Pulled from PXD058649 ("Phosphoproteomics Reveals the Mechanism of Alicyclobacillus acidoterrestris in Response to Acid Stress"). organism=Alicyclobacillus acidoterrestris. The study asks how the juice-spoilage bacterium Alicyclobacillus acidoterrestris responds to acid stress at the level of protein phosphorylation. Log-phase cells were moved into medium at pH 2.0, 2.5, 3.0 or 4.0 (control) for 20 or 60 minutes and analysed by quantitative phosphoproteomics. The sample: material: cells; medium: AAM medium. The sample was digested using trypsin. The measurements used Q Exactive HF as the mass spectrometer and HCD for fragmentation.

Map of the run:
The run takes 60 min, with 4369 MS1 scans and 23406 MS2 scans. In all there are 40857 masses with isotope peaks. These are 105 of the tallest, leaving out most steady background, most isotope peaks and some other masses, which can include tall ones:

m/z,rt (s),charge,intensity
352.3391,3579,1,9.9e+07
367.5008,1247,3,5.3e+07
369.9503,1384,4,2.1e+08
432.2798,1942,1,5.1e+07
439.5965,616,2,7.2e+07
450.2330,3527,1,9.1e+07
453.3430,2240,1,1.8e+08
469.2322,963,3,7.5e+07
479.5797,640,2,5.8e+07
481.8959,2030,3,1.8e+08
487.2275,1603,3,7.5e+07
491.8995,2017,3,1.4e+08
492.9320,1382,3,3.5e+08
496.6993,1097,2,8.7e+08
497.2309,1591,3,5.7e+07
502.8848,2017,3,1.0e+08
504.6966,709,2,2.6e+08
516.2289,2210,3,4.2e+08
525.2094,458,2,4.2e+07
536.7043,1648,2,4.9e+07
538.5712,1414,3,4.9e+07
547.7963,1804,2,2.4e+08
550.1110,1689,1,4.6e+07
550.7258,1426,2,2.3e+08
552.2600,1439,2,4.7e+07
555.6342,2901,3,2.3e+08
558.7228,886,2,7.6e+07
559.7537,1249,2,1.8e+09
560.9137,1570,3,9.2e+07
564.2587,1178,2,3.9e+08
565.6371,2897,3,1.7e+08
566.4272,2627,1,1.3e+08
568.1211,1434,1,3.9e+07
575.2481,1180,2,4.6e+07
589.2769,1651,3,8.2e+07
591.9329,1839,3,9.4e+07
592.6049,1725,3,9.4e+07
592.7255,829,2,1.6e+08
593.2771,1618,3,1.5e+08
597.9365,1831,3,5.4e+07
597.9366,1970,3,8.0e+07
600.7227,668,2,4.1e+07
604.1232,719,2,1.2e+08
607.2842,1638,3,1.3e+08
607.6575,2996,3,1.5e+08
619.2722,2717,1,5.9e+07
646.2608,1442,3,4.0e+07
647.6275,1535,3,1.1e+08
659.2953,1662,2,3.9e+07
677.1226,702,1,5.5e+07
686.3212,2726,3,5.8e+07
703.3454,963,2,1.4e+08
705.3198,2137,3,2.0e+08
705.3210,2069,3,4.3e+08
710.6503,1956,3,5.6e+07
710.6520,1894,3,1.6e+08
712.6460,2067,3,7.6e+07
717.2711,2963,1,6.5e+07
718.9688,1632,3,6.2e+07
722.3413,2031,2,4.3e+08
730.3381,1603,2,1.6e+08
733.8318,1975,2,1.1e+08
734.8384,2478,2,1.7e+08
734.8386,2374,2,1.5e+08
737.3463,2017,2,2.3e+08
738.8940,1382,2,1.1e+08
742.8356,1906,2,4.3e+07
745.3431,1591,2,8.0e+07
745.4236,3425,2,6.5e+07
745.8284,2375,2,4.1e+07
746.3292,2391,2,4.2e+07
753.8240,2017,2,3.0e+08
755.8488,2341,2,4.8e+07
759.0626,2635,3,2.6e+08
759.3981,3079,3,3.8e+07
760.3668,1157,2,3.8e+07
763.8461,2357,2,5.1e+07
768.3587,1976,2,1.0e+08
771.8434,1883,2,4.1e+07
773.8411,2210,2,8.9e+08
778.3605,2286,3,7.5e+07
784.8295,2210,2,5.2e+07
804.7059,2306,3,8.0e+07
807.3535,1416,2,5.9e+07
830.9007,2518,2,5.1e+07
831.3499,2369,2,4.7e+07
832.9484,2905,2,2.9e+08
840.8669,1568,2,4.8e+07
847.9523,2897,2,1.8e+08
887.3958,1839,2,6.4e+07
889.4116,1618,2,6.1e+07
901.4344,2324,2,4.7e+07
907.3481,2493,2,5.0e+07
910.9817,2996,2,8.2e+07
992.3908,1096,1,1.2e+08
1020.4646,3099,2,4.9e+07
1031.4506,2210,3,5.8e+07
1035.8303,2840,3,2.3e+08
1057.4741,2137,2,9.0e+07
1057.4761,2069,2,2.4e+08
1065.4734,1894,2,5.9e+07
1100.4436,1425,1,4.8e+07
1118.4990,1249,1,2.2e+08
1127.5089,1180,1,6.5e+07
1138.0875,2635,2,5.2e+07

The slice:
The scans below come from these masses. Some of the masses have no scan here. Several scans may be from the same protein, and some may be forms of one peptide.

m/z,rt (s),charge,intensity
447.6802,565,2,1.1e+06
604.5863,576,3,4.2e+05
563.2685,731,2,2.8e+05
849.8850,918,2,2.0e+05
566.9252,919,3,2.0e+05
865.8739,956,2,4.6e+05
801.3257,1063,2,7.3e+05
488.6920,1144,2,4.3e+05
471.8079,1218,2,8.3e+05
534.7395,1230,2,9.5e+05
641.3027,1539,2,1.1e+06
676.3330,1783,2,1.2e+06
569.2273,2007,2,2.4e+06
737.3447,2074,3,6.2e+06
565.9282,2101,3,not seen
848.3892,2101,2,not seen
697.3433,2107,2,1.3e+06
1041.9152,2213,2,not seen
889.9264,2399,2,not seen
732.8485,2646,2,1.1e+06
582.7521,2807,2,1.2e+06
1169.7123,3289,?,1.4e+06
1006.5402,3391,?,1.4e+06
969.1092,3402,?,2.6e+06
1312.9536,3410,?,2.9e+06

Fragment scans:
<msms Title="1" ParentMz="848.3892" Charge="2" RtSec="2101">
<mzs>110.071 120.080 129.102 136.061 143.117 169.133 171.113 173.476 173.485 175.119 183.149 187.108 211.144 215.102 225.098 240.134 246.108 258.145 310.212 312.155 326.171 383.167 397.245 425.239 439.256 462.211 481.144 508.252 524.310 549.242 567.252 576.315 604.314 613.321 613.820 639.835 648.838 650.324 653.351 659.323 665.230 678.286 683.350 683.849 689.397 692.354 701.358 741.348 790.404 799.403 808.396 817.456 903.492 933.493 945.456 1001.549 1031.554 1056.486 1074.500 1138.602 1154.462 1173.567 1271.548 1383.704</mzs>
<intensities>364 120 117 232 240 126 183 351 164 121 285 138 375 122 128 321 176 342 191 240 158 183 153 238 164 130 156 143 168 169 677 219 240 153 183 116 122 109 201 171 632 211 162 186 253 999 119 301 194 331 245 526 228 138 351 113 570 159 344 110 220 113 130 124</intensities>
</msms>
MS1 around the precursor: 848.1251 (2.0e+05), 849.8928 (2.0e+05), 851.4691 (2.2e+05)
Ranking:
* VDPLVEHLQPSHS[Phospho]AS, probability 85%
* VDPLVEHLQPSHSAS[Phospho], probability 15%
The site of the modification is ambiguous.
Source protein: tRNA uridine(34) hydroxylase (trhO, T0C7W9)
Fragment assignments for the first candidate: 110.07 = immonium H, 183.15 = int(PL-CO), 187.11 = a2, 211.14 = int(PL), 215.10 = b2, 225.10 = int(SH), 246.11 = y3-H3PO4, 310.21 = int(PLV), 312.16 = b3, 326.17 = int(DPL), 383.17 = y4-H3PO4, 397.25 = a4, 425.24 = b4, 439.26 = int(PLVE), 481.14 = y4, 508.25 = int(EHLQ), 524.31 = b5, 567.25 = y6-H3PO4, 576.32 = int(PLVEH), 653.35 = b6, 665.23 = y6, 689.40 = int(PLVEHL), 692.35 = y13-H3PO4 2+, 741.35 = y13 2+, 790.40 = b7, 799.40 = prec-H3PO4 2+, 808.40 = y8-H3PO4, 903.49 = b8, 945.46 = y9-H3PO4, 1031.55 = b9, 1074.50 = y10-H3PO4, 1154.46 = y10-H2O, 1173.57 = y11-H3PO4, 1271.55 = y11, 1383.70 = y13-H3PO4

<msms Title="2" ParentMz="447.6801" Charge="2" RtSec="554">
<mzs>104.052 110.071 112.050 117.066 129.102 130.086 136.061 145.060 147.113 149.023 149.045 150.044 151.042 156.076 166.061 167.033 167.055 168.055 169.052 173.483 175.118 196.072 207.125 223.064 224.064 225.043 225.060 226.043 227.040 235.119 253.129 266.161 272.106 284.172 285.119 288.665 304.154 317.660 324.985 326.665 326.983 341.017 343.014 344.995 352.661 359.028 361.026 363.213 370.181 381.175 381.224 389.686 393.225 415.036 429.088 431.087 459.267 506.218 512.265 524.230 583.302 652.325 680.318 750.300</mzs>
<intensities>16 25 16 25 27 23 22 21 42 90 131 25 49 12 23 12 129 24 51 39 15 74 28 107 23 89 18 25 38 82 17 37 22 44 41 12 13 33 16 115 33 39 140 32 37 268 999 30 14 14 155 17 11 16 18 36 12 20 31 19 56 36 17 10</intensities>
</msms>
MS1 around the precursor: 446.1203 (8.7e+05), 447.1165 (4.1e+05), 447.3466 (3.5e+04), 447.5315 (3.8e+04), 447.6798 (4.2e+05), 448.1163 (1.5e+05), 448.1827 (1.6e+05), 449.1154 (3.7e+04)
Ranking:
* GSS[Phospho]AMPHK, probability 99%
Source protein: Adenylosuccinate lyase (purB, T0CNC5)
Fragment assignments: 104.05 = immonium M, 110.07 = immonium H, 117.07 = a2, 129.10 = y1-H2O, 130.09 = y1-NH3, 145.06 = b2, 147.11 = y1, 266.16 = y2-H2O, 284.17 = y2, 285.12 = b4-H3PO4, 326.67 = y6-H3PO4 2+, 363.21 = y3-H2O, 370.18 = y7-H3PO4 2+, 381.22 = y3, 512.27 = y4, 583.30 = y5, 652.33 = y6-H3PO4, 750.30 = y6

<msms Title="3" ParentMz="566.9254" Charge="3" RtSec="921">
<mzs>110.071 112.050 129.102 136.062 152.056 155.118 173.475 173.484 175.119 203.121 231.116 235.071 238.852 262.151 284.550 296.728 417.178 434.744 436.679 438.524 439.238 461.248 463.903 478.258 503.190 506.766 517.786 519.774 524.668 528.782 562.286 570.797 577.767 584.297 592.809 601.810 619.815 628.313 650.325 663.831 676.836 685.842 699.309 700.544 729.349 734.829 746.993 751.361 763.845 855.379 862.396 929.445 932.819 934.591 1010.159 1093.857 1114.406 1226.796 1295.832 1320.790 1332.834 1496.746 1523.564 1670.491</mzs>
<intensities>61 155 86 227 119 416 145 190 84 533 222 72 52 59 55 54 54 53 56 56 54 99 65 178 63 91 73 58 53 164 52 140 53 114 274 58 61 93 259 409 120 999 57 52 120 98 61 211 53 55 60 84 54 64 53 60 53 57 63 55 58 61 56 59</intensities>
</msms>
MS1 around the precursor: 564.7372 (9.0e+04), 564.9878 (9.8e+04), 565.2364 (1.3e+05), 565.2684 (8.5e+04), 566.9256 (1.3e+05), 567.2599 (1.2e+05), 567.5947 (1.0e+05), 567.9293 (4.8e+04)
Ranking:
* VMADQTGQTARPT[Phospho]SR, probability 60%
* VMADQTGQT[Phospho]ARPTSR, probability 30%
* VMADQTGQTARPTS[Phospho]R, probability 5%
The site of the modification is ambiguous.
Source protein: Translation initiation factor IF-2 (infB, T0BQC8)
Fragment assignments for the first candidate: 175.12 = y1, 203.12 = a2, 231.12 = b2, 262.15 = y2, 417.18 = b4, 478.26 = y9-H3PO4 2+, 528.78 = y10-H3PO4 2+, 577.77 = y10 2+, 592.81 = y11-H3PO4 2+, 650.33 = y12-H3PO4 2+, 685.84 = y13-H3PO4 2+, 699.31 = y12 2+, 734.83 = y13 2+, 751.36 = y14-H3PO4 2+

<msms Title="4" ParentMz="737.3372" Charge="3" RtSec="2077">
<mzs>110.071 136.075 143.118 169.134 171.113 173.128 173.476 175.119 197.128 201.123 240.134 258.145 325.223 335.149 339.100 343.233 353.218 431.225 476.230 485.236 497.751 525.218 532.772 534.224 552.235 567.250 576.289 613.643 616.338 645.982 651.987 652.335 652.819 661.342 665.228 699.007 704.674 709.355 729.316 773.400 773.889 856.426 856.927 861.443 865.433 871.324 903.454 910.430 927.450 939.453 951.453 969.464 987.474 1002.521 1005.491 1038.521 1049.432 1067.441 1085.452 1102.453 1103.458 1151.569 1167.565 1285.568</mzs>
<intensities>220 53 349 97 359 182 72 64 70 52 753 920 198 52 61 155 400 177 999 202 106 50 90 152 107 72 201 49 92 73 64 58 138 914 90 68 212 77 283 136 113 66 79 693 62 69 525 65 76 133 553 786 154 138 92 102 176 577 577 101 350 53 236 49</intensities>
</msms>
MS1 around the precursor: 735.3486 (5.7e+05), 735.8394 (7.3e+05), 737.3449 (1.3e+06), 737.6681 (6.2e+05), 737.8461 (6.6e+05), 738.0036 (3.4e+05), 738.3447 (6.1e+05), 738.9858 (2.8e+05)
Relative to scan 1, this peptide measures about 514.23 Da heavier. Shared peaks include scan 1's y6. Shifted by that mass: scan 1's b2 to 729.32 (b6 here), b4 to 939.45 (b8 here), b5 to 1038.52 (b9 here), b6 to 1167.57 (b10 here).
Ranking:
* ENDRVDPLVEHLQPS[Phospho]HSAS, probability 55%
* ENDRVDPLVEHLQPSHS[Phospho]AS, probability 35%
The site of the modification is ambiguous.
Source protein: tRNA uridine(34) hydroxylase (trhO, T0C7W9)
Fragment assignments for the first candidate: 110.07 = immonium H, 567.25 = y6-H3PO4, 652.82 = b11 2+, 665.23 = y6, 704.67 = prec-H3PO4 3+, 709.36 = b12 2+, 729.32 = b6, 856.43 = b15-H3PO4 2+, 856.93 = b15-H3PO4 2+ isotope, 939.45 = b8, 1038.52 = b9, 1167.57 = b10

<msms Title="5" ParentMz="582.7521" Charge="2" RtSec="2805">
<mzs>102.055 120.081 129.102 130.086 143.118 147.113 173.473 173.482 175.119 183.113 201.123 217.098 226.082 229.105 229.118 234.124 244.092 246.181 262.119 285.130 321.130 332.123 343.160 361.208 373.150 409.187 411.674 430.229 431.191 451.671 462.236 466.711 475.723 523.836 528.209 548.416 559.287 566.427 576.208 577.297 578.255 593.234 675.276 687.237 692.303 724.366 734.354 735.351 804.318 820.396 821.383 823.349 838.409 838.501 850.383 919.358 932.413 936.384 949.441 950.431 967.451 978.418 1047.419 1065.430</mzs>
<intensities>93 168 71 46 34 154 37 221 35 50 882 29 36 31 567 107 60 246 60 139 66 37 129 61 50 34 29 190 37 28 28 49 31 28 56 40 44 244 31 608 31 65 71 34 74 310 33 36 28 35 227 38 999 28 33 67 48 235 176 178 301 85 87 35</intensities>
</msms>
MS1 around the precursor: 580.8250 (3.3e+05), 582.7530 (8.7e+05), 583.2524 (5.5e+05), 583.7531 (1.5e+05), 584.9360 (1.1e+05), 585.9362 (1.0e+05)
Ranking:
* VENFFS[Phospho]DVK, probability 99%
Source protein: Translation initiation factor IF-2 (infB, T0BQC8)
Fragment assignments: 102.06 = immonium E, 120.08 = immonium F, 129.10 = y1-H2O, 130.09 = y1-NH3, 147.11 = y1, 201.12 = a2, 226.08 = int(EN-H2O), 229.12 = b2, 234.12 = int(NF-CO), 244.09 = int(EN), 246.18 = y2, 262.12 = int(NF), 343.16 = b3, 361.21 = y3, 409.19 = int(NFF), 411.67 = y6 2+, 430.23 = y4-H3PO4, 528.21 = y4, 577.30 = y5-H3PO4, 675.28 = y5, 724.37 = y6-H3PO4, 838.41 = y7-H3PO4, 919.36 = y7-NH3, 936.38 = y7, 967.45 = y8-H3PO4, 1047.42 = y8-H2O, 1065.43 = y8

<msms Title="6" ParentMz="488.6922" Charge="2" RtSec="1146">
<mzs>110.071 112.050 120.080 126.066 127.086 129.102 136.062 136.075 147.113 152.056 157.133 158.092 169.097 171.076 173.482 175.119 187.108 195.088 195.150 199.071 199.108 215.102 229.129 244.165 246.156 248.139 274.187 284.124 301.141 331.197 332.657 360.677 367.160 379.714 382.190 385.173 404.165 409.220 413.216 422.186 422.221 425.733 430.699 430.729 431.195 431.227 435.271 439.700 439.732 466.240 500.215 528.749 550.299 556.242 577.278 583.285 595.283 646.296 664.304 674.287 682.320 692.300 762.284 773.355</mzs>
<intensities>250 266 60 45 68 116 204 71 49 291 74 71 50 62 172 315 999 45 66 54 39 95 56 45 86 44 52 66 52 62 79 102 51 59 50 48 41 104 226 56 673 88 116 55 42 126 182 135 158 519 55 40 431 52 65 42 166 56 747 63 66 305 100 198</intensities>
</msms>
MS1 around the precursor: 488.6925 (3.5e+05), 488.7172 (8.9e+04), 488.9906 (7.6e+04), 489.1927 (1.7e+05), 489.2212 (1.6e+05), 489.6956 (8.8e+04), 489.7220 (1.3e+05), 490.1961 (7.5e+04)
Ranking:
* DVS[Phospho]EGYAR, probability 99%
Source protein: Large ribosomal subunit protein bL9 (rplI, T0BZY6)
Fragment assignments: 136.08 = immonium Y, 158.09 = y1-NH3, 175.12 = y1, 187.11 = a2, 215.10 = b2, 229.13 = y2-NH3, 246.16 = y2, 284.12 = b3-H3PO4, 332.66 = y6-H3PO4 2+, 382.19 = y7-H3PO4 2+, 409.22 = y3, 439.70 = prec-H3PO4 2+, 466.24 = y4, 577.28 = y5-H2O, 595.28 = y5, 664.30 = y6-H3PO4, 762.28 = y6

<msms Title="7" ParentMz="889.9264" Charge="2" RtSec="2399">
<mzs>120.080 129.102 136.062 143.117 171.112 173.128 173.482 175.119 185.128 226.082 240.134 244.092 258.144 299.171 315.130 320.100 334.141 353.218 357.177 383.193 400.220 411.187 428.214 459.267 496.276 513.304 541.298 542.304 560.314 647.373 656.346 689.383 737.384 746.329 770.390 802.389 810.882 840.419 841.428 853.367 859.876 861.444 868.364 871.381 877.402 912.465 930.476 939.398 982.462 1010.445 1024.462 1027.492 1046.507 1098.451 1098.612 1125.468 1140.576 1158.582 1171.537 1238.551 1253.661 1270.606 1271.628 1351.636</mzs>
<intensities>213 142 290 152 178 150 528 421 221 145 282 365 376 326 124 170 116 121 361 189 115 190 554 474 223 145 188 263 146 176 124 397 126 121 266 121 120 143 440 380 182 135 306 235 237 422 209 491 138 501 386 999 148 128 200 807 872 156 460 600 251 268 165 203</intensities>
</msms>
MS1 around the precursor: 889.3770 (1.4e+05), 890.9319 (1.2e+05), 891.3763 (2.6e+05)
Ranking:
* LANELLDAANNT[Phospho]GGAVR, probability 99%
Source protein: Small ribosomal subunit protein uS7 (rpsG, T0BZN1)
Fragment assignments: 143.12 = int(AV-CO), 171.11 = int(AV), 175.12 = y1, 185.13 = b2, 226.08 = int(NE-H2O), 244.09 = int(NE), 299.17 = b3, 315.13 = int(ANE), 357.18 = int(NEL), 400.22 = a4, 411.19 = b4-NH3, 428.21 = b4, 459.27 = y5, 513.30 = a5, 541.30 = b5, 542.30 = y6-H3PO4, 656.35 = y7-H3PO4, 770.39 = y8-H3PO4, 841.43 = y9-H3PO4, 868.36 = y8, 912.47 = y10-H3PO4, 939.40 = y9, 1010.45 = y10, 1027.49 = y11-H3PO4, 1125.47 = y11, 1140.58 = y12-H3PO4, 1238.55 = y12, 1253.66 = y13-H3PO4, 1351.64 = y13

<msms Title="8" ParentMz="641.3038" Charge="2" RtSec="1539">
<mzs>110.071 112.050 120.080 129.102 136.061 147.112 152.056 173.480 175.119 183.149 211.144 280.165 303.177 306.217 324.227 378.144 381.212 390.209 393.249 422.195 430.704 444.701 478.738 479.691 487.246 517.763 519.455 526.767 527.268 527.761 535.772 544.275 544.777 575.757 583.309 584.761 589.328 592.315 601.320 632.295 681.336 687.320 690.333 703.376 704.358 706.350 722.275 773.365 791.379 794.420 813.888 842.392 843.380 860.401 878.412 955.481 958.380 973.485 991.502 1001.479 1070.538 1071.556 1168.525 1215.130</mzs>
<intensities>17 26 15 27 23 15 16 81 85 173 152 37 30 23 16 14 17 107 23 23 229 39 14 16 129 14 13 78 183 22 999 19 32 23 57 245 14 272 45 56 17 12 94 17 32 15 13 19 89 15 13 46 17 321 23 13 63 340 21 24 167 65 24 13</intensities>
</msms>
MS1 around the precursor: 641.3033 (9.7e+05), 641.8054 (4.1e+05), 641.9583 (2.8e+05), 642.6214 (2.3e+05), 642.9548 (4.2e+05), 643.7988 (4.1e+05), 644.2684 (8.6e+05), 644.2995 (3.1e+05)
Ranking:
* IPLS[Phospho]TYHSQR, probability 98%
Source protein: DNA gyrase subunit A (gyrA, A0A9E7D1J0)
Fragment assignments: 110.07 = immonium H, 175.12 = y1, 183.15 = a2, 211.14 = b2, 303.18 = y2, 306.22 = b3-H2O, 324.23 = b3, 378.14 = int(PLS[Phospho]), 390.21 = y3, 393.25 = b4-H3PO4, 430.70 = y7-H3PO4 2+, 479.69 = y7 2+, 487.25 = y8-H3PO4 2+, 527.27 = y4, 535.77 = y9-H3PO4 2+, 575.76 = y9-H2O 2+, 584.76 = y9 2+, 592.32 = prec-H3PO4 2+, 632.30 = prec-H2O 2+, 690.33 = y5, 773.37 = y6-H2O, 791.38 = y6, 794.42 = b7-H3PO4, 860.40 = y7-H3PO4, 958.38 = y7, 973.49 = y8-H3PO4, 1070.54 = y9-H3PO4

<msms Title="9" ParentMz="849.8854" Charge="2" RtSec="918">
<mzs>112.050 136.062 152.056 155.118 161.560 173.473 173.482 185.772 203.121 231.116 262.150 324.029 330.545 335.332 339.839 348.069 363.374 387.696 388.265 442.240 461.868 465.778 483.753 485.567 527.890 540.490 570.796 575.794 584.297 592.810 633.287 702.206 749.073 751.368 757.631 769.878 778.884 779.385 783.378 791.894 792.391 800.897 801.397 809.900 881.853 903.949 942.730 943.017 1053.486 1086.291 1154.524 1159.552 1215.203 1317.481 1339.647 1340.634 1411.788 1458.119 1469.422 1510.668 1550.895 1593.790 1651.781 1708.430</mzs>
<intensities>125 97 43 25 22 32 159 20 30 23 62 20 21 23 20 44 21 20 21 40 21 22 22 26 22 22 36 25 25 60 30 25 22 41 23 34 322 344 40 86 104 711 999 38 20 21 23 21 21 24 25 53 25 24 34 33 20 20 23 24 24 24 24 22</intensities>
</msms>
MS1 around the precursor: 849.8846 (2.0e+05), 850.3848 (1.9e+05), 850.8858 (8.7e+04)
Ranking:
* VMADQTGQTARPT[Phospho]SR, probability 95%
Source protein: Translation initiation factor IF-2 (infB, T0BQC8)
Fragment assignments: 203.12 = a2, 231.12 = b2, 262.15 = y2, 442.24 = y4-H3PO4, 592.81 = y11-H3PO4 2+, 633.29 = y11-NH3 2+, 751.37 = y14-H3PO4 2+, 800.90 = prec-H3PO4 2+, 801.40 = prec-H3PO4 2+ isotope, 1053.49 = y9, 1154.52 = y10, 1159.55 = b11, 1339.65 = b13-H3PO4

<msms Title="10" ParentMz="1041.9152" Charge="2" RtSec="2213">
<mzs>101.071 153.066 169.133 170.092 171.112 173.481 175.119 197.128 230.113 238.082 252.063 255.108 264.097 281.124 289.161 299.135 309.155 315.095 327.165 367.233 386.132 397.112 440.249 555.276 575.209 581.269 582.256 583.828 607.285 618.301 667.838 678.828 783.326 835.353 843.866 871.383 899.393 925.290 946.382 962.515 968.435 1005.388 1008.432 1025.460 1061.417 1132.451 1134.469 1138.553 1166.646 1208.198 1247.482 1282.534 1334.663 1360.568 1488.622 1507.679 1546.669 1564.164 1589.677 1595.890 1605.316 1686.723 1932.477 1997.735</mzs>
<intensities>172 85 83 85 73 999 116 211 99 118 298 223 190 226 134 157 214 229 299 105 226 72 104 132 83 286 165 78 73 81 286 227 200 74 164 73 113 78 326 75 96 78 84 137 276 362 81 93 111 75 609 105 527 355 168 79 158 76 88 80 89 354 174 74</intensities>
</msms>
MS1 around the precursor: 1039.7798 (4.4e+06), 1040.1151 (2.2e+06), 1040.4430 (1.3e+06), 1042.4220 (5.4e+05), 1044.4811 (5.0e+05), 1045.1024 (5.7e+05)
Ranking:
* S[Phospho]TQPTQLDADYSDYENR, probability 70%
* ST[Phospho]QPTQLDADYSDYENR, probability 30%
The site of the modification is ambiguous.
Source protein: RNA polymerase sporulation sigma factor SigH (sigH, T0BZS1)
Fragment assignments for the first candidate: 101.07 = immonium Q, 175.12 = y1, 289.16 = y2, 299.14 = b3-H3PO4, 309.16 = int(TQP-H2O), 327.17 = int(TQP), 397.11 = b3, 440.25 = int(PTQL), 555.28 = int(PTQLD), 581.27 = y4, 783.33 = y6, 835.35 = y14-NH3 2+, 843.87 = y14 2+, 946.38 = y7, 1005.39 = b9-NH3, 1061.42 = y8, 1132.45 = y9, 1247.48 = y10, 1360.57 = y11, 1488.62 = y12, 1589.68 = y13, 1686.72 = y14

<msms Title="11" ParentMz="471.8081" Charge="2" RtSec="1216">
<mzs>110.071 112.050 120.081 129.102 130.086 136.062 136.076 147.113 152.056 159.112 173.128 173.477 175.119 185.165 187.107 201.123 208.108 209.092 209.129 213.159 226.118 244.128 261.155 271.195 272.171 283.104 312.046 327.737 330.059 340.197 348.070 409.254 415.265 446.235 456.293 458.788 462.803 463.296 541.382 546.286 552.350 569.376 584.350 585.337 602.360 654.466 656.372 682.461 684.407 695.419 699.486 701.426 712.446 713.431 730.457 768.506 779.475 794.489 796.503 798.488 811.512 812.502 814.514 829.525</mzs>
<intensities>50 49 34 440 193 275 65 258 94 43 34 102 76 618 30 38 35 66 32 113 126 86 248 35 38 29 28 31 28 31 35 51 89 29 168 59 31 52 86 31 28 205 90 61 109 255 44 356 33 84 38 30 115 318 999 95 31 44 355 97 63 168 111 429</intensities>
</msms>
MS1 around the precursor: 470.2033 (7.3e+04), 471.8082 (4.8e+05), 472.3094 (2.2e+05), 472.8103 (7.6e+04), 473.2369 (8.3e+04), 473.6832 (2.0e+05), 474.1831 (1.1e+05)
Ranking:
* LVSRLINK, probability 99%
Source protein: Small ribosomal subunit protein uS7 (rpsG, T0BZN1)
Fragment assignments: 129.10 = y1-H2O, 130.09 = y1-NH3, 147.11 = y1, 159.11 = int(VS-CO), 185.17 = a2, 187.11 = int(VS), 213.16 = b2, 244.13 = y2-NH3, 261.16 = y2, 415.27 = y7 2+, 456.29 = b4, 462.80 = prec-H2O 2+, 463.30 = prec-NH3 2+, 541.38 = a5, 552.35 = b5-NH3, 569.38 = b5, 654.47 = a6, 682.46 = b6, 712.45 = y6-H2O, 713.43 = y6-NH3, 730.46 = y6, 768.51 = a7, 779.48 = b7-NH3, 796.50 = b7, 811.51 = y7-H2O, 812.50 = y7-NH3, 829.53 = y7

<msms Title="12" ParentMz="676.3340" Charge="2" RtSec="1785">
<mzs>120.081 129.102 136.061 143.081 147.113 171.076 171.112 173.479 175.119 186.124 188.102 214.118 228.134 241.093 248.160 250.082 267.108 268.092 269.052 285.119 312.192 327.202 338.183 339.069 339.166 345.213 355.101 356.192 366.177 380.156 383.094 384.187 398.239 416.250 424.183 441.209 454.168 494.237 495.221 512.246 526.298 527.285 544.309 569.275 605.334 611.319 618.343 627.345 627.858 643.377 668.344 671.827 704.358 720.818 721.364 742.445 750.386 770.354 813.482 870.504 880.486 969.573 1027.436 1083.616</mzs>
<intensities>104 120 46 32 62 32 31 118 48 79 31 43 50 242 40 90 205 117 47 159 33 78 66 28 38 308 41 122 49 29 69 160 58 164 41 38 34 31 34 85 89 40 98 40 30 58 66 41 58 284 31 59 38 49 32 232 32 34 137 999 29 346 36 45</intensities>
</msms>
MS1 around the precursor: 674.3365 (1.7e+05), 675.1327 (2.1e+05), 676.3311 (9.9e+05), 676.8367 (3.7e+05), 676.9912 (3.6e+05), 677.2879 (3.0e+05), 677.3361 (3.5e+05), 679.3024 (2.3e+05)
Ranking:
* ST[Phospho]NVGAVVQAPTK, probability 65%
* S[Phospho]TNVGAVVQAPTK, probability 35%
The site of the modification is ambiguous.
Source protein: ABC transporter permease (K1I37_08300, T0DF21)
Fragment assignments for the first candidate: 129.10 = y1-H2O, 147.11 = y1, 171.08 = b2-H3PO4, 171.11 = int(AV), 186.12 = int(NV-CO), 214.12 = int(NV), 228.13 = int(VQ), 248.16 = y2, 269.05 = b2, 285.12 = b3-H3PO4, 327.20 = y3-H2O, 345.21 = y3, 355.10 = a3, 383.09 = b3, 384.19 = b4-H3PO4, 398.24 = y4-H2O, 416.25 = y4, 441.21 = b5-H3PO4, 512.25 = b6-H3PO4, 526.30 = y5-H2O, 527.29 = y5-NH3, 544.31 = y5, 611.32 = b7-H3PO4, 627.35 = prec-H3PO4 2+, 643.38 = y6, 742.45 = y7, 813.48 = y8, 870.50 = y9, 969.57 = y10, 1083.62 = y11

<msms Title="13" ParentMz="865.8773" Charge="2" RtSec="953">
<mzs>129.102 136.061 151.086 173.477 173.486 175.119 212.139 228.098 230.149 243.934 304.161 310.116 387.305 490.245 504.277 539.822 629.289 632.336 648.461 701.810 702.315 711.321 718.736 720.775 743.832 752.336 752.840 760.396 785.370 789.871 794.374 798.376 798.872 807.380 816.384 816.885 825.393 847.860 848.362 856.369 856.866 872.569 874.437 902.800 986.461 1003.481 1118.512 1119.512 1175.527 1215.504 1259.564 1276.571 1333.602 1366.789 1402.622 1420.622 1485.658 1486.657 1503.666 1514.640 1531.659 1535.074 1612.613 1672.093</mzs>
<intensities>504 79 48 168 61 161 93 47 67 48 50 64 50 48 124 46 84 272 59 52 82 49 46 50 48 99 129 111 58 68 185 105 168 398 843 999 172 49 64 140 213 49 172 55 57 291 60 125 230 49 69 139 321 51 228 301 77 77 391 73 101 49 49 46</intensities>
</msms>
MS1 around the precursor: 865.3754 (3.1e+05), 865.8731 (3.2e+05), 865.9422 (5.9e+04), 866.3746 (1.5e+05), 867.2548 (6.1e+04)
Ranking:
* KTS[Phospho]GTGDENQGASLER with an M+1 precursor, probability 95%
Source protein: Translation initiation factor IF-2 (infB, T0BQC8)
Fragment assignments: 175.12 = y1, 212.14 = b2-H2O, 230.15 = b2, 304.16 = y2, 504.28 = y4, 629.29 = b7-H3PO4, 632.34 = y6, 701.81 = y14-H3PO4 2+, 702.32 = y14-H3PO4 2+ isotope, 752.34 = y15-H3PO4 2+, 752.84 = y15-H3PO4 2+ isotope, 760.40 = y7, 816.38 = prec-H3PO4 2+, 816.89 = prec-H3PO4 2+ isotope, 856.37 = prec-H2O 2+, 856.87 = prec-NH3 2+, 874.44 = y8, 986.46 = y9-NH3, 1003.48 = y9, 1118.51 = y10, 1119.51 = y10 isotope, 1175.53 = y11, 1276.57 = y12, 1333.60 = y13, 1402.62 = y14-H3PO4, 1503.67 = y15-H3PO4

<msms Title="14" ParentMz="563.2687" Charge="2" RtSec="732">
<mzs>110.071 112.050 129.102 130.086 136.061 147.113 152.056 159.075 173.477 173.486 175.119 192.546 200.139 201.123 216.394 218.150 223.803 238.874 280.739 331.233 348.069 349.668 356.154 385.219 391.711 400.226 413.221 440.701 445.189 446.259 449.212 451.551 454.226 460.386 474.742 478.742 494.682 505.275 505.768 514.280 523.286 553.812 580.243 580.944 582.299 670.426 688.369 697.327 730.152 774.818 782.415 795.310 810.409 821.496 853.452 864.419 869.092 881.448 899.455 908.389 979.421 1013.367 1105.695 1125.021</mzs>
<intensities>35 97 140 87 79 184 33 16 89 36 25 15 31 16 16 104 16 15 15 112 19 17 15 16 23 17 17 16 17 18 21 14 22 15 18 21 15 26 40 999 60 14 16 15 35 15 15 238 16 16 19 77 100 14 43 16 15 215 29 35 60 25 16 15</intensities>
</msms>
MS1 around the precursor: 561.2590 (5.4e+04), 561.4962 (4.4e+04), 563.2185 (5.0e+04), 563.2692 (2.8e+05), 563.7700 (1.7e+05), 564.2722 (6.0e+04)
Ranking:
* VERQS[Phospho]DLAK, probability 99%
Source protein: Aspartokinase (K1I37_08885, T0BLM6)
Fragment assignments: 129.10 = y1-H2O, 130.09 = y1-NH3, 147.11 = y1, 200.14 = y2-H2O, 201.12 = a2, 218.15 = y2, 331.23 = y3, 385.22 = b3, 400.23 = y7-H3PO4 2+, 440.70 = y7-NH3 2+, 446.26 = y4, 449.21 = y7 2+, 514.28 = prec-H3PO4 2+, 582.30 = b5-H3PO4, 697.33 = b6-H3PO4, 810.41 = b7-H3PO4, 881.45 = b8-H3PO4, 908.39 = b7, 979.42 = b8

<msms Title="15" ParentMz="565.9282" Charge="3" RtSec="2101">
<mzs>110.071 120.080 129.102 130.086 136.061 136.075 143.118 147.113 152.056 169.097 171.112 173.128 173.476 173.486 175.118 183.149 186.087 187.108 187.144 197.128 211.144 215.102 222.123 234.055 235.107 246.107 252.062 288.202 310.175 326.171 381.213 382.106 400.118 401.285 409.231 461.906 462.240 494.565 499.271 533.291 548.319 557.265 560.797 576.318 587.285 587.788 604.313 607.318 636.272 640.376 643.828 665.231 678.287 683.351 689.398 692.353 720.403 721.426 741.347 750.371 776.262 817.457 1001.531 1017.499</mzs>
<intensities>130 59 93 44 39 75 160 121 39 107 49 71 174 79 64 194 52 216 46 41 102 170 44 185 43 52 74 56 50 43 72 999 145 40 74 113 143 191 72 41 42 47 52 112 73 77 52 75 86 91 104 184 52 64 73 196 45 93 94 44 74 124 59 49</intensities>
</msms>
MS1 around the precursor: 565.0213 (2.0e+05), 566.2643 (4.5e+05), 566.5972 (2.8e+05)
Ranking:
* VDPLVEHLQPSHSAS[Phospho], probability 40%
* VDPLVEHLQPSHS[Phospho]AS, probability 35%
* VDPLVEHLQPS[Phospho]HSAS, probability 15%
The site of the modification is ambiguous.
Source protein: tRNA uridine(34) hydroxylase (trhO, T0C7W9)
Fragment assignments for the first candidate: 110.07 = immonium H, 187.11 = a2, 215.10 = b2, 246.11 = y3-H3PO4, 326.17 = int(DPL), 494.57 = y13 3+, 576.32 = int(PLVEH), 587.29 = y11-H3PO4 2+, 587.79 = y11-H3PO4 2+ isotope, 636.27 = y11 2+, 643.83 = y12-H3PO4 2+, 665.23 = y6, 689.40 = int(PLVEHL), 692.35 = y13-H3PO4 2+, 741.35 = y13 2+, 776.26 = y7-NH3

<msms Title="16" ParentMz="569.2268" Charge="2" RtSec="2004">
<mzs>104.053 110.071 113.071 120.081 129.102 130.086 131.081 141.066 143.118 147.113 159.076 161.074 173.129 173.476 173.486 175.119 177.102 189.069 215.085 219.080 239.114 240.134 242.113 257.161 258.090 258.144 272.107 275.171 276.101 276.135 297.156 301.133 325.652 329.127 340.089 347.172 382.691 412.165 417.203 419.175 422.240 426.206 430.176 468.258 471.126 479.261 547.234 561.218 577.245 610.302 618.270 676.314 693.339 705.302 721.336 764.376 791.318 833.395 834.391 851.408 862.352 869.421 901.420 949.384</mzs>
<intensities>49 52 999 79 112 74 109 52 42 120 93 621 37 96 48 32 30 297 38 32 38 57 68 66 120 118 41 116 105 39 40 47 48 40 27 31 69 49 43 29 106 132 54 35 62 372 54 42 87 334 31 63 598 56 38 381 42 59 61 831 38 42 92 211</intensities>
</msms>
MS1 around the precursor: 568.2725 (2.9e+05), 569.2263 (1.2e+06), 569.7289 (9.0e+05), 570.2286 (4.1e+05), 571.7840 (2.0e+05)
Ranking:
* GMSAT[Phospho]MGFQK, probability 99%
Source protein: Chemotaxis protein CheA (K1I37_10185, T0D962)
Fragment assignments: 104.05 = immonium M, 120.08 = immonium F, 129.10 = y1-H2O, 130.09 = y1-NH3, 131.08 = int(SA-CO), 141.07 = int(SA-H2O), 147.11 = y1, 159.08 = int(SA), 161.07 = a2, 189.07 = b2, 219.08 = int(MS), 257.16 = y2-H2O, 258.09 = b3-H2O, 258.14 = y2-NH3, 275.17 = y2, 276.10 = b3, 276.14 = int(FQ), 329.13 = b4-H2O, 340.09 = int(SAT[Phospho]), 347.17 = y6-H3PO4 2+, 382.69 = y7-H3PO4 2+, 422.24 = y3, 426.21 = y8-H3PO4 2+, 430.18 = b5-H3PO4, 479.26 = y4, 561.22 = b6-H3PO4, 610.30 = y5, 693.34 = y6-H3PO4, 764.38 = y7-H3PO4, 791.32 = y6, 851.41 = y8-H3PO4, 862.35 = y7, 949.38 = y8

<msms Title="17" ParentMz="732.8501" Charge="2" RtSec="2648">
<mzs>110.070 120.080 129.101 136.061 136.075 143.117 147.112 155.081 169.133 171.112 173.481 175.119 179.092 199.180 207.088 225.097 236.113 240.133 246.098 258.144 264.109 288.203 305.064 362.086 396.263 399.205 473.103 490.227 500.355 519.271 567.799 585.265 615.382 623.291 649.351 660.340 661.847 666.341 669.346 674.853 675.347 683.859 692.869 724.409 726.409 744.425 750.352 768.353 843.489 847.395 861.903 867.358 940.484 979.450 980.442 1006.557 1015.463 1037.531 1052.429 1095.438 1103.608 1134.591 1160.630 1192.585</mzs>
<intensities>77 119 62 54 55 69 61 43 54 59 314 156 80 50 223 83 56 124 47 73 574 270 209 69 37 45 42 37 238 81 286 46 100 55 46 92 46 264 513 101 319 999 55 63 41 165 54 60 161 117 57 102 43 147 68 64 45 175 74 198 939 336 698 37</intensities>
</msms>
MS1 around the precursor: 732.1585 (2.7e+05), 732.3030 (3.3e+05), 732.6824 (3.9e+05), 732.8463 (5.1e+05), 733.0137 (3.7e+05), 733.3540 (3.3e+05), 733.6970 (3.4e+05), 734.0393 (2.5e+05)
Ranking:
* S[Phospho]HGPYVEDLLVR, probability 99%
Source protein: M42 family metallopeptidase (K1I37_07560, T0CZE1)
Fragment assignments: 110.07 = immonium H, 136.08 = immonium Y, 155.08 = int(GP), 175.12 = y1, 207.09 = b2-H3PO4, 264.11 = b3-H3PO4, 305.06 = b2, 362.09 = b3, 500.36 = y4, 615.38 = y5, 623.29 = b6-H3PO4, 649.35 = y11 2+, 683.86 = prec-H3PO4 2+, 726.41 = y6-H2O, 744.43 = y6, 843.49 = y7, 867.36 = b8-H3PO4, 980.44 = b9-H3PO4, 1006.56 = y8, 1103.61 = y9, 1160.63 = y10

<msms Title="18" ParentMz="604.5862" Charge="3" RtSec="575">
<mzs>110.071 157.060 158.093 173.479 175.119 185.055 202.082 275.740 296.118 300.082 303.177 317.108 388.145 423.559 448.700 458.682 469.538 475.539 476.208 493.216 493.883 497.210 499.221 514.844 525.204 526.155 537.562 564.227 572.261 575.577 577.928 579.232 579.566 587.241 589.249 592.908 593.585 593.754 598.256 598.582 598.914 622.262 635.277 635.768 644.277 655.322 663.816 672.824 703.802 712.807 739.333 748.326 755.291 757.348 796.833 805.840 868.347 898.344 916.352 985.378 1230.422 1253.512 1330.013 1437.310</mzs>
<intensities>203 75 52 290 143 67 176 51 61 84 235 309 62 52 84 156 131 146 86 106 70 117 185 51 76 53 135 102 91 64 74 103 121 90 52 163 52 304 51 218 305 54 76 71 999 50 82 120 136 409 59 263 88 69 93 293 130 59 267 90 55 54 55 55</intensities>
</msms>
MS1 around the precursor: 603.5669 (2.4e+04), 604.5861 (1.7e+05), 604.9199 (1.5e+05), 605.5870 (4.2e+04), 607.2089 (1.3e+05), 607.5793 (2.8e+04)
Ranking:
* SNDAHTGGRPSY[Phospho]GEQR, probability 98%
Source protein: Translation initiation factor IF-2 (infB, T0BQC8)
Fragment assignments: 110.07 = immonium H, 158.09 = y1-NH3, 175.12 = y1, 185.06 = b2-NH3, 202.08 = b2, 300.08 = b3-NH3, 303.18 = y2, 317.11 = b3, 388.15 = b4, 448.70 = b9 2+, 458.68 = y7 2+, 497.21 = a5, 499.22 = y13 3+, 525.20 = b5, 537.56 = y14 3+, 575.58 = y15 3+, 593.75 = y10 2+, 598.58 = prec-H2O 3+, 598.91 = prec-NH3 3+, 635.28 = y11-H2O 2+, 635.77 = y11-NH3 2+, 644.28 = y11 2+, 703.80 = y12-H2O 2+, 712.81 = y12 2+, 748.33 = y13 2+, 755.29 = b14 2+, 796.83 = y14-H2O 2+, 805.84 = y14 2+, 898.34 = y7-H2O, 916.35 = y7

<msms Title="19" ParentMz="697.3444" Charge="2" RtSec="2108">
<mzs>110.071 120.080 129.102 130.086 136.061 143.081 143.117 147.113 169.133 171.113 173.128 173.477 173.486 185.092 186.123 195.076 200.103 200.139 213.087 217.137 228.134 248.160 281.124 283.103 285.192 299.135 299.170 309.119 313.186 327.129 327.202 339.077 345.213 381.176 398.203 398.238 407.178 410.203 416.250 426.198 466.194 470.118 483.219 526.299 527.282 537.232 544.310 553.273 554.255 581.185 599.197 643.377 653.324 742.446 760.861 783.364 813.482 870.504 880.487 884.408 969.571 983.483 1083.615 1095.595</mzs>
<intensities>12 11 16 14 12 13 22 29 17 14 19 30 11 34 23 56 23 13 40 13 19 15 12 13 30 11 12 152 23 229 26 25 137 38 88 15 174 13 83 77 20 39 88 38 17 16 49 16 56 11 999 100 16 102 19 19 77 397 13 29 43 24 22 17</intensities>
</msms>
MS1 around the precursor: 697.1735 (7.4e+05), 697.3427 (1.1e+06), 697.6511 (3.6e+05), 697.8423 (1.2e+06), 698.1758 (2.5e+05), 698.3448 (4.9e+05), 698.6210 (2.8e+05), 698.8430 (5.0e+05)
Ranking:
* [Acetyl]-ST[Phospho]NVGAVVQAPTK, probability 55%
* [Acetyl]-S[Phospho]TNVGAVVQAPTK, probability 35%
The site of the modification is ambiguous.
Source protein: ABC transporter permease (K1I37_08300, T0DF21)
Fragment assignments for the first candidate: 129.10 = y1-H2O, 130.09 = y1-NH3, 143.12 = int(AV-CO), 147.11 = y1, 171.11 = int(AV), 200.10 = int(QA), 200.14 = int(VQ-CO), 213.09 = b2-H3PO4, 228.13 = int(VQ), 248.16 = y2, 299.17 = int(VQA), 313.19 = y6-H2O 2+, 327.13 = b3-H3PO4, 327.20 = y3-H2O, 345.21 = y3, 398.20 = int(QAPT), 398.24 = y4-H2O, 416.25 = y4, 426.20 = b4-H3PO4, 483.22 = b5-H3PO4, 526.30 = y5-H2O, 527.28 = y5-NH3, 544.31 = y5, 554.26 = b6-H3PO4, 643.38 = y6, 653.32 = b7-H3PO4, 742.45 = y7, 813.48 = y8, 870.50 = y9, 969.57 = y10, 1083.62 = y11

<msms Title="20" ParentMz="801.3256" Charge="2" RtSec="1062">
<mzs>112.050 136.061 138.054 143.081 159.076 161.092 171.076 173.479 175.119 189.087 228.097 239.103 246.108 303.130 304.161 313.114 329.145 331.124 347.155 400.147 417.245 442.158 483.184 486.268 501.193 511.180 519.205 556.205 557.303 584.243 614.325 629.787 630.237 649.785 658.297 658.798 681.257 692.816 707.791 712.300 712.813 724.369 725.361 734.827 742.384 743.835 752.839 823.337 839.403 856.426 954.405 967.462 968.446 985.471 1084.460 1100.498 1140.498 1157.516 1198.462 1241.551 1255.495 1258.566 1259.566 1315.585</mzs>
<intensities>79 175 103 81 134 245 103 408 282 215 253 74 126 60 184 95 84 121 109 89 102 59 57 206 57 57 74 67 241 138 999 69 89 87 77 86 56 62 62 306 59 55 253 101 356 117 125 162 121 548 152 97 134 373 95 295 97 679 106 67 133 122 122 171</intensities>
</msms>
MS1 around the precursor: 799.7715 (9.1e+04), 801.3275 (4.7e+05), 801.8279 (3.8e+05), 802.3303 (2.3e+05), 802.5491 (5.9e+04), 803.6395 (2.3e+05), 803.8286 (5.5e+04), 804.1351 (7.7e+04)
Ranking:
* TSGTGDENQGAS[Phospho]LER, probability 99%
Source protein: Translation initiation factor IF-2 (infB, T0BQC8)
Fragment assignments: 159.08 = int(GT), 161.09 = a2, 171.08 = b2-H2O, 175.12 = y1, 189.09 = b2, 228.10 = b3-H2O, 246.11 = b3, 303.13 = int(SGTG), 304.16 = y2, 329.15 = b4-H2O, 331.12 = int(GTGD), 347.16 = b4, 417.25 = y3, 486.27 = y4-H3PO4, 501.19 = b6-H2O, 519.21 = b6, 557.30 = y5-H3PO4, 584.24 = y4, 614.33 = y6-H3PO4, 629.79 = y12-H3PO4 2+, 630.24 = b7-H2O, 658.30 = y13-H3PO4 2+, 658.80 = y13-H3PO4 2+ isotope, 712.30 = y6, 742.38 = y7-H3PO4, 823.34 = y7-NH3, 856.43 = y8-H3PO4, 954.41 = y8, 985.47 = y9-H3PO4, 1100.50 = y10-H3PO4, 1157.52 = y11-H3PO4, 1198.46 = y10, 1255.50 = y11, 1258.57 = y12-H3PO4, 1259.57 = y12-H3PO4 isotope, 1315.59 = y13-H3PO4

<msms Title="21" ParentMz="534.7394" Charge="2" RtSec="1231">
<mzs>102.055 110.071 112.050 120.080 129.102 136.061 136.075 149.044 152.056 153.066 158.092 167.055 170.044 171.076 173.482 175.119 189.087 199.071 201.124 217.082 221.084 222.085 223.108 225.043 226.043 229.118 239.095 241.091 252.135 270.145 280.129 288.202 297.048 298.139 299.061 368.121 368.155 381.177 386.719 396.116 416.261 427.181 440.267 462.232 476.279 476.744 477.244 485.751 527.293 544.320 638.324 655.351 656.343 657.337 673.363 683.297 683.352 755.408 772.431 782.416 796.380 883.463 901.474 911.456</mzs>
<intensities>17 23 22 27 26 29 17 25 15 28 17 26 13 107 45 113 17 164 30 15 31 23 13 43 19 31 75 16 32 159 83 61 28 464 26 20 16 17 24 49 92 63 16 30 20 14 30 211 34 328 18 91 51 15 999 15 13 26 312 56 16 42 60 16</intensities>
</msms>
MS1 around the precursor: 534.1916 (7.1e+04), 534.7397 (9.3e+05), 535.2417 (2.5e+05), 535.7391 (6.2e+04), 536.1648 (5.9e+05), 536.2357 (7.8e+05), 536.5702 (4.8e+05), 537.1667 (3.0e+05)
Ranking:
* S[Phospho]EVEQQLR, probability 99%
Source protein: Probable chemoreceptor glutamine deamidase CheD (cheD, T0BQE2)
Fragment assignments: 102.06 = immonium E, 158.09 = y1-NH3, 175.12 = y1, 199.07 = b2-H3PO4, 201.12 = int(EV-CO), 229.12 = int(EV), 288.20 = y2, 297.05 = b2, 298.14 = b3-H3PO4, 368.12 = a3, 386.72 = y6 2+, 396.12 = b3, 416.26 = y3, 427.18 = b4-H3PO4, 485.75 = prec-H3PO4 2+, 527.29 = y4-NH3, 544.32 = y4, 655.35 = y5-H2O, 673.36 = y5, 683.30 = b6-H3PO4, 755.41 = y6-NH3, 772.43 = y6, 796.38 = b7-H3PO4, 883.46 = y7-H2O, 901.47 = y7

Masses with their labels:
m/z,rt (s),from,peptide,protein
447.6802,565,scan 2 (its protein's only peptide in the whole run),GSS[Phospho]AMPHK,purB (rests on one peptide)
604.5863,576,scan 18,SNDAHTGGRPSY[Phospho]GEQR,infB
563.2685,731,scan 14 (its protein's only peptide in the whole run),VERQS[Phospho]DLAK,Aspartokinase (T0BLM6) (rests on one peptide)
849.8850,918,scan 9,VMADQTGQTARPT[Phospho]SR,infB
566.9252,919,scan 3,VMADQTGQTARPT[Phospho]SR (site uncertain),infB
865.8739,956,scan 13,KTS[Phospho]GTGDENQGASLER with an M+1 precursor,infB
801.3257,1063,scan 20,TSGTGDENQGAS[Phospho]LER,infB
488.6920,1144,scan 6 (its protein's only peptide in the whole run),DVS[Phospho]EGYAR,rplI (rests on one peptide)
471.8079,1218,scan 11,LVSRLINK,rpsG
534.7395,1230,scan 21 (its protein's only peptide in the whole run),S[Phospho]EVEQQLR,cheD (rests on one peptide)
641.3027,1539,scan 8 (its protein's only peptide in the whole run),IPLS[Phospho]TYHSQR,gyrA (rests on one peptide)
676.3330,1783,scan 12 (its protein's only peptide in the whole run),ST[Phospho]NVGAVVQAPTK (site uncertain),ABC transporter permease (T0DF21) (rests on one peptide)
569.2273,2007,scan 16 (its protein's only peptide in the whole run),GMSAT[Phospho]MGFQK,Chemotaxis protein CheA (T0D962) (rests on one peptide)
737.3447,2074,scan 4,ENDRVDPLVEHLQPS[Phospho]HSAS (site uncertain),trhO
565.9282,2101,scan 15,VDPLVEHLQPSHSAS[Phospho] (site uncertain),trhO
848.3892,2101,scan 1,VDPLVEHLQPSHS[Phospho]AS (site uncertain),trhO
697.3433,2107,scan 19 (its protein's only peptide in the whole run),[Acetyl]-ST[Phospho]NVGAVVQAPTK (site uncertain),ABC transporter permease (T0DF21) (rests on one peptide)
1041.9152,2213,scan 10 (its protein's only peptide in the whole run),S[Phospho]TQPTQLDADYSDYENR (site uncertain),sigH (rests on one peptide)
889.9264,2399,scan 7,LANELLDAANNT[Phospho]GGAVR,rpsG
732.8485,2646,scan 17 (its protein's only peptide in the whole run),S[Phospho]HGPYVEDLLVR,M42 family metallopeptidase (T0CZE1) (rests on one peptide)
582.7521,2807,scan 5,VENFFS[Phospho]DVK,infB
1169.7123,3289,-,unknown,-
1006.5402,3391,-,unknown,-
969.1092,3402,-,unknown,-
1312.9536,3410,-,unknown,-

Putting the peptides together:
- Scans 1, 4 and 15: 2 peptides of tRNA uridine(34) hydroxylase (trhO, T0C7W9). These scans cover residues 293-311 of its 311 residues.
- Scans 3, 5, 9, 13, 18 and 20: 5 peptides of Translation initiation factor IF-2 (infB, T0BQC8). These scans cover residues 46-54, 90-105, 108-122 and 144-159 of its 937 residues.
- Scans 7 and 11: 2 peptides of Small ribosomal subunit protein uS7 (rpsG, T0BZN1). These scans cover residues 22-29 and 120-136 of its 156 residues.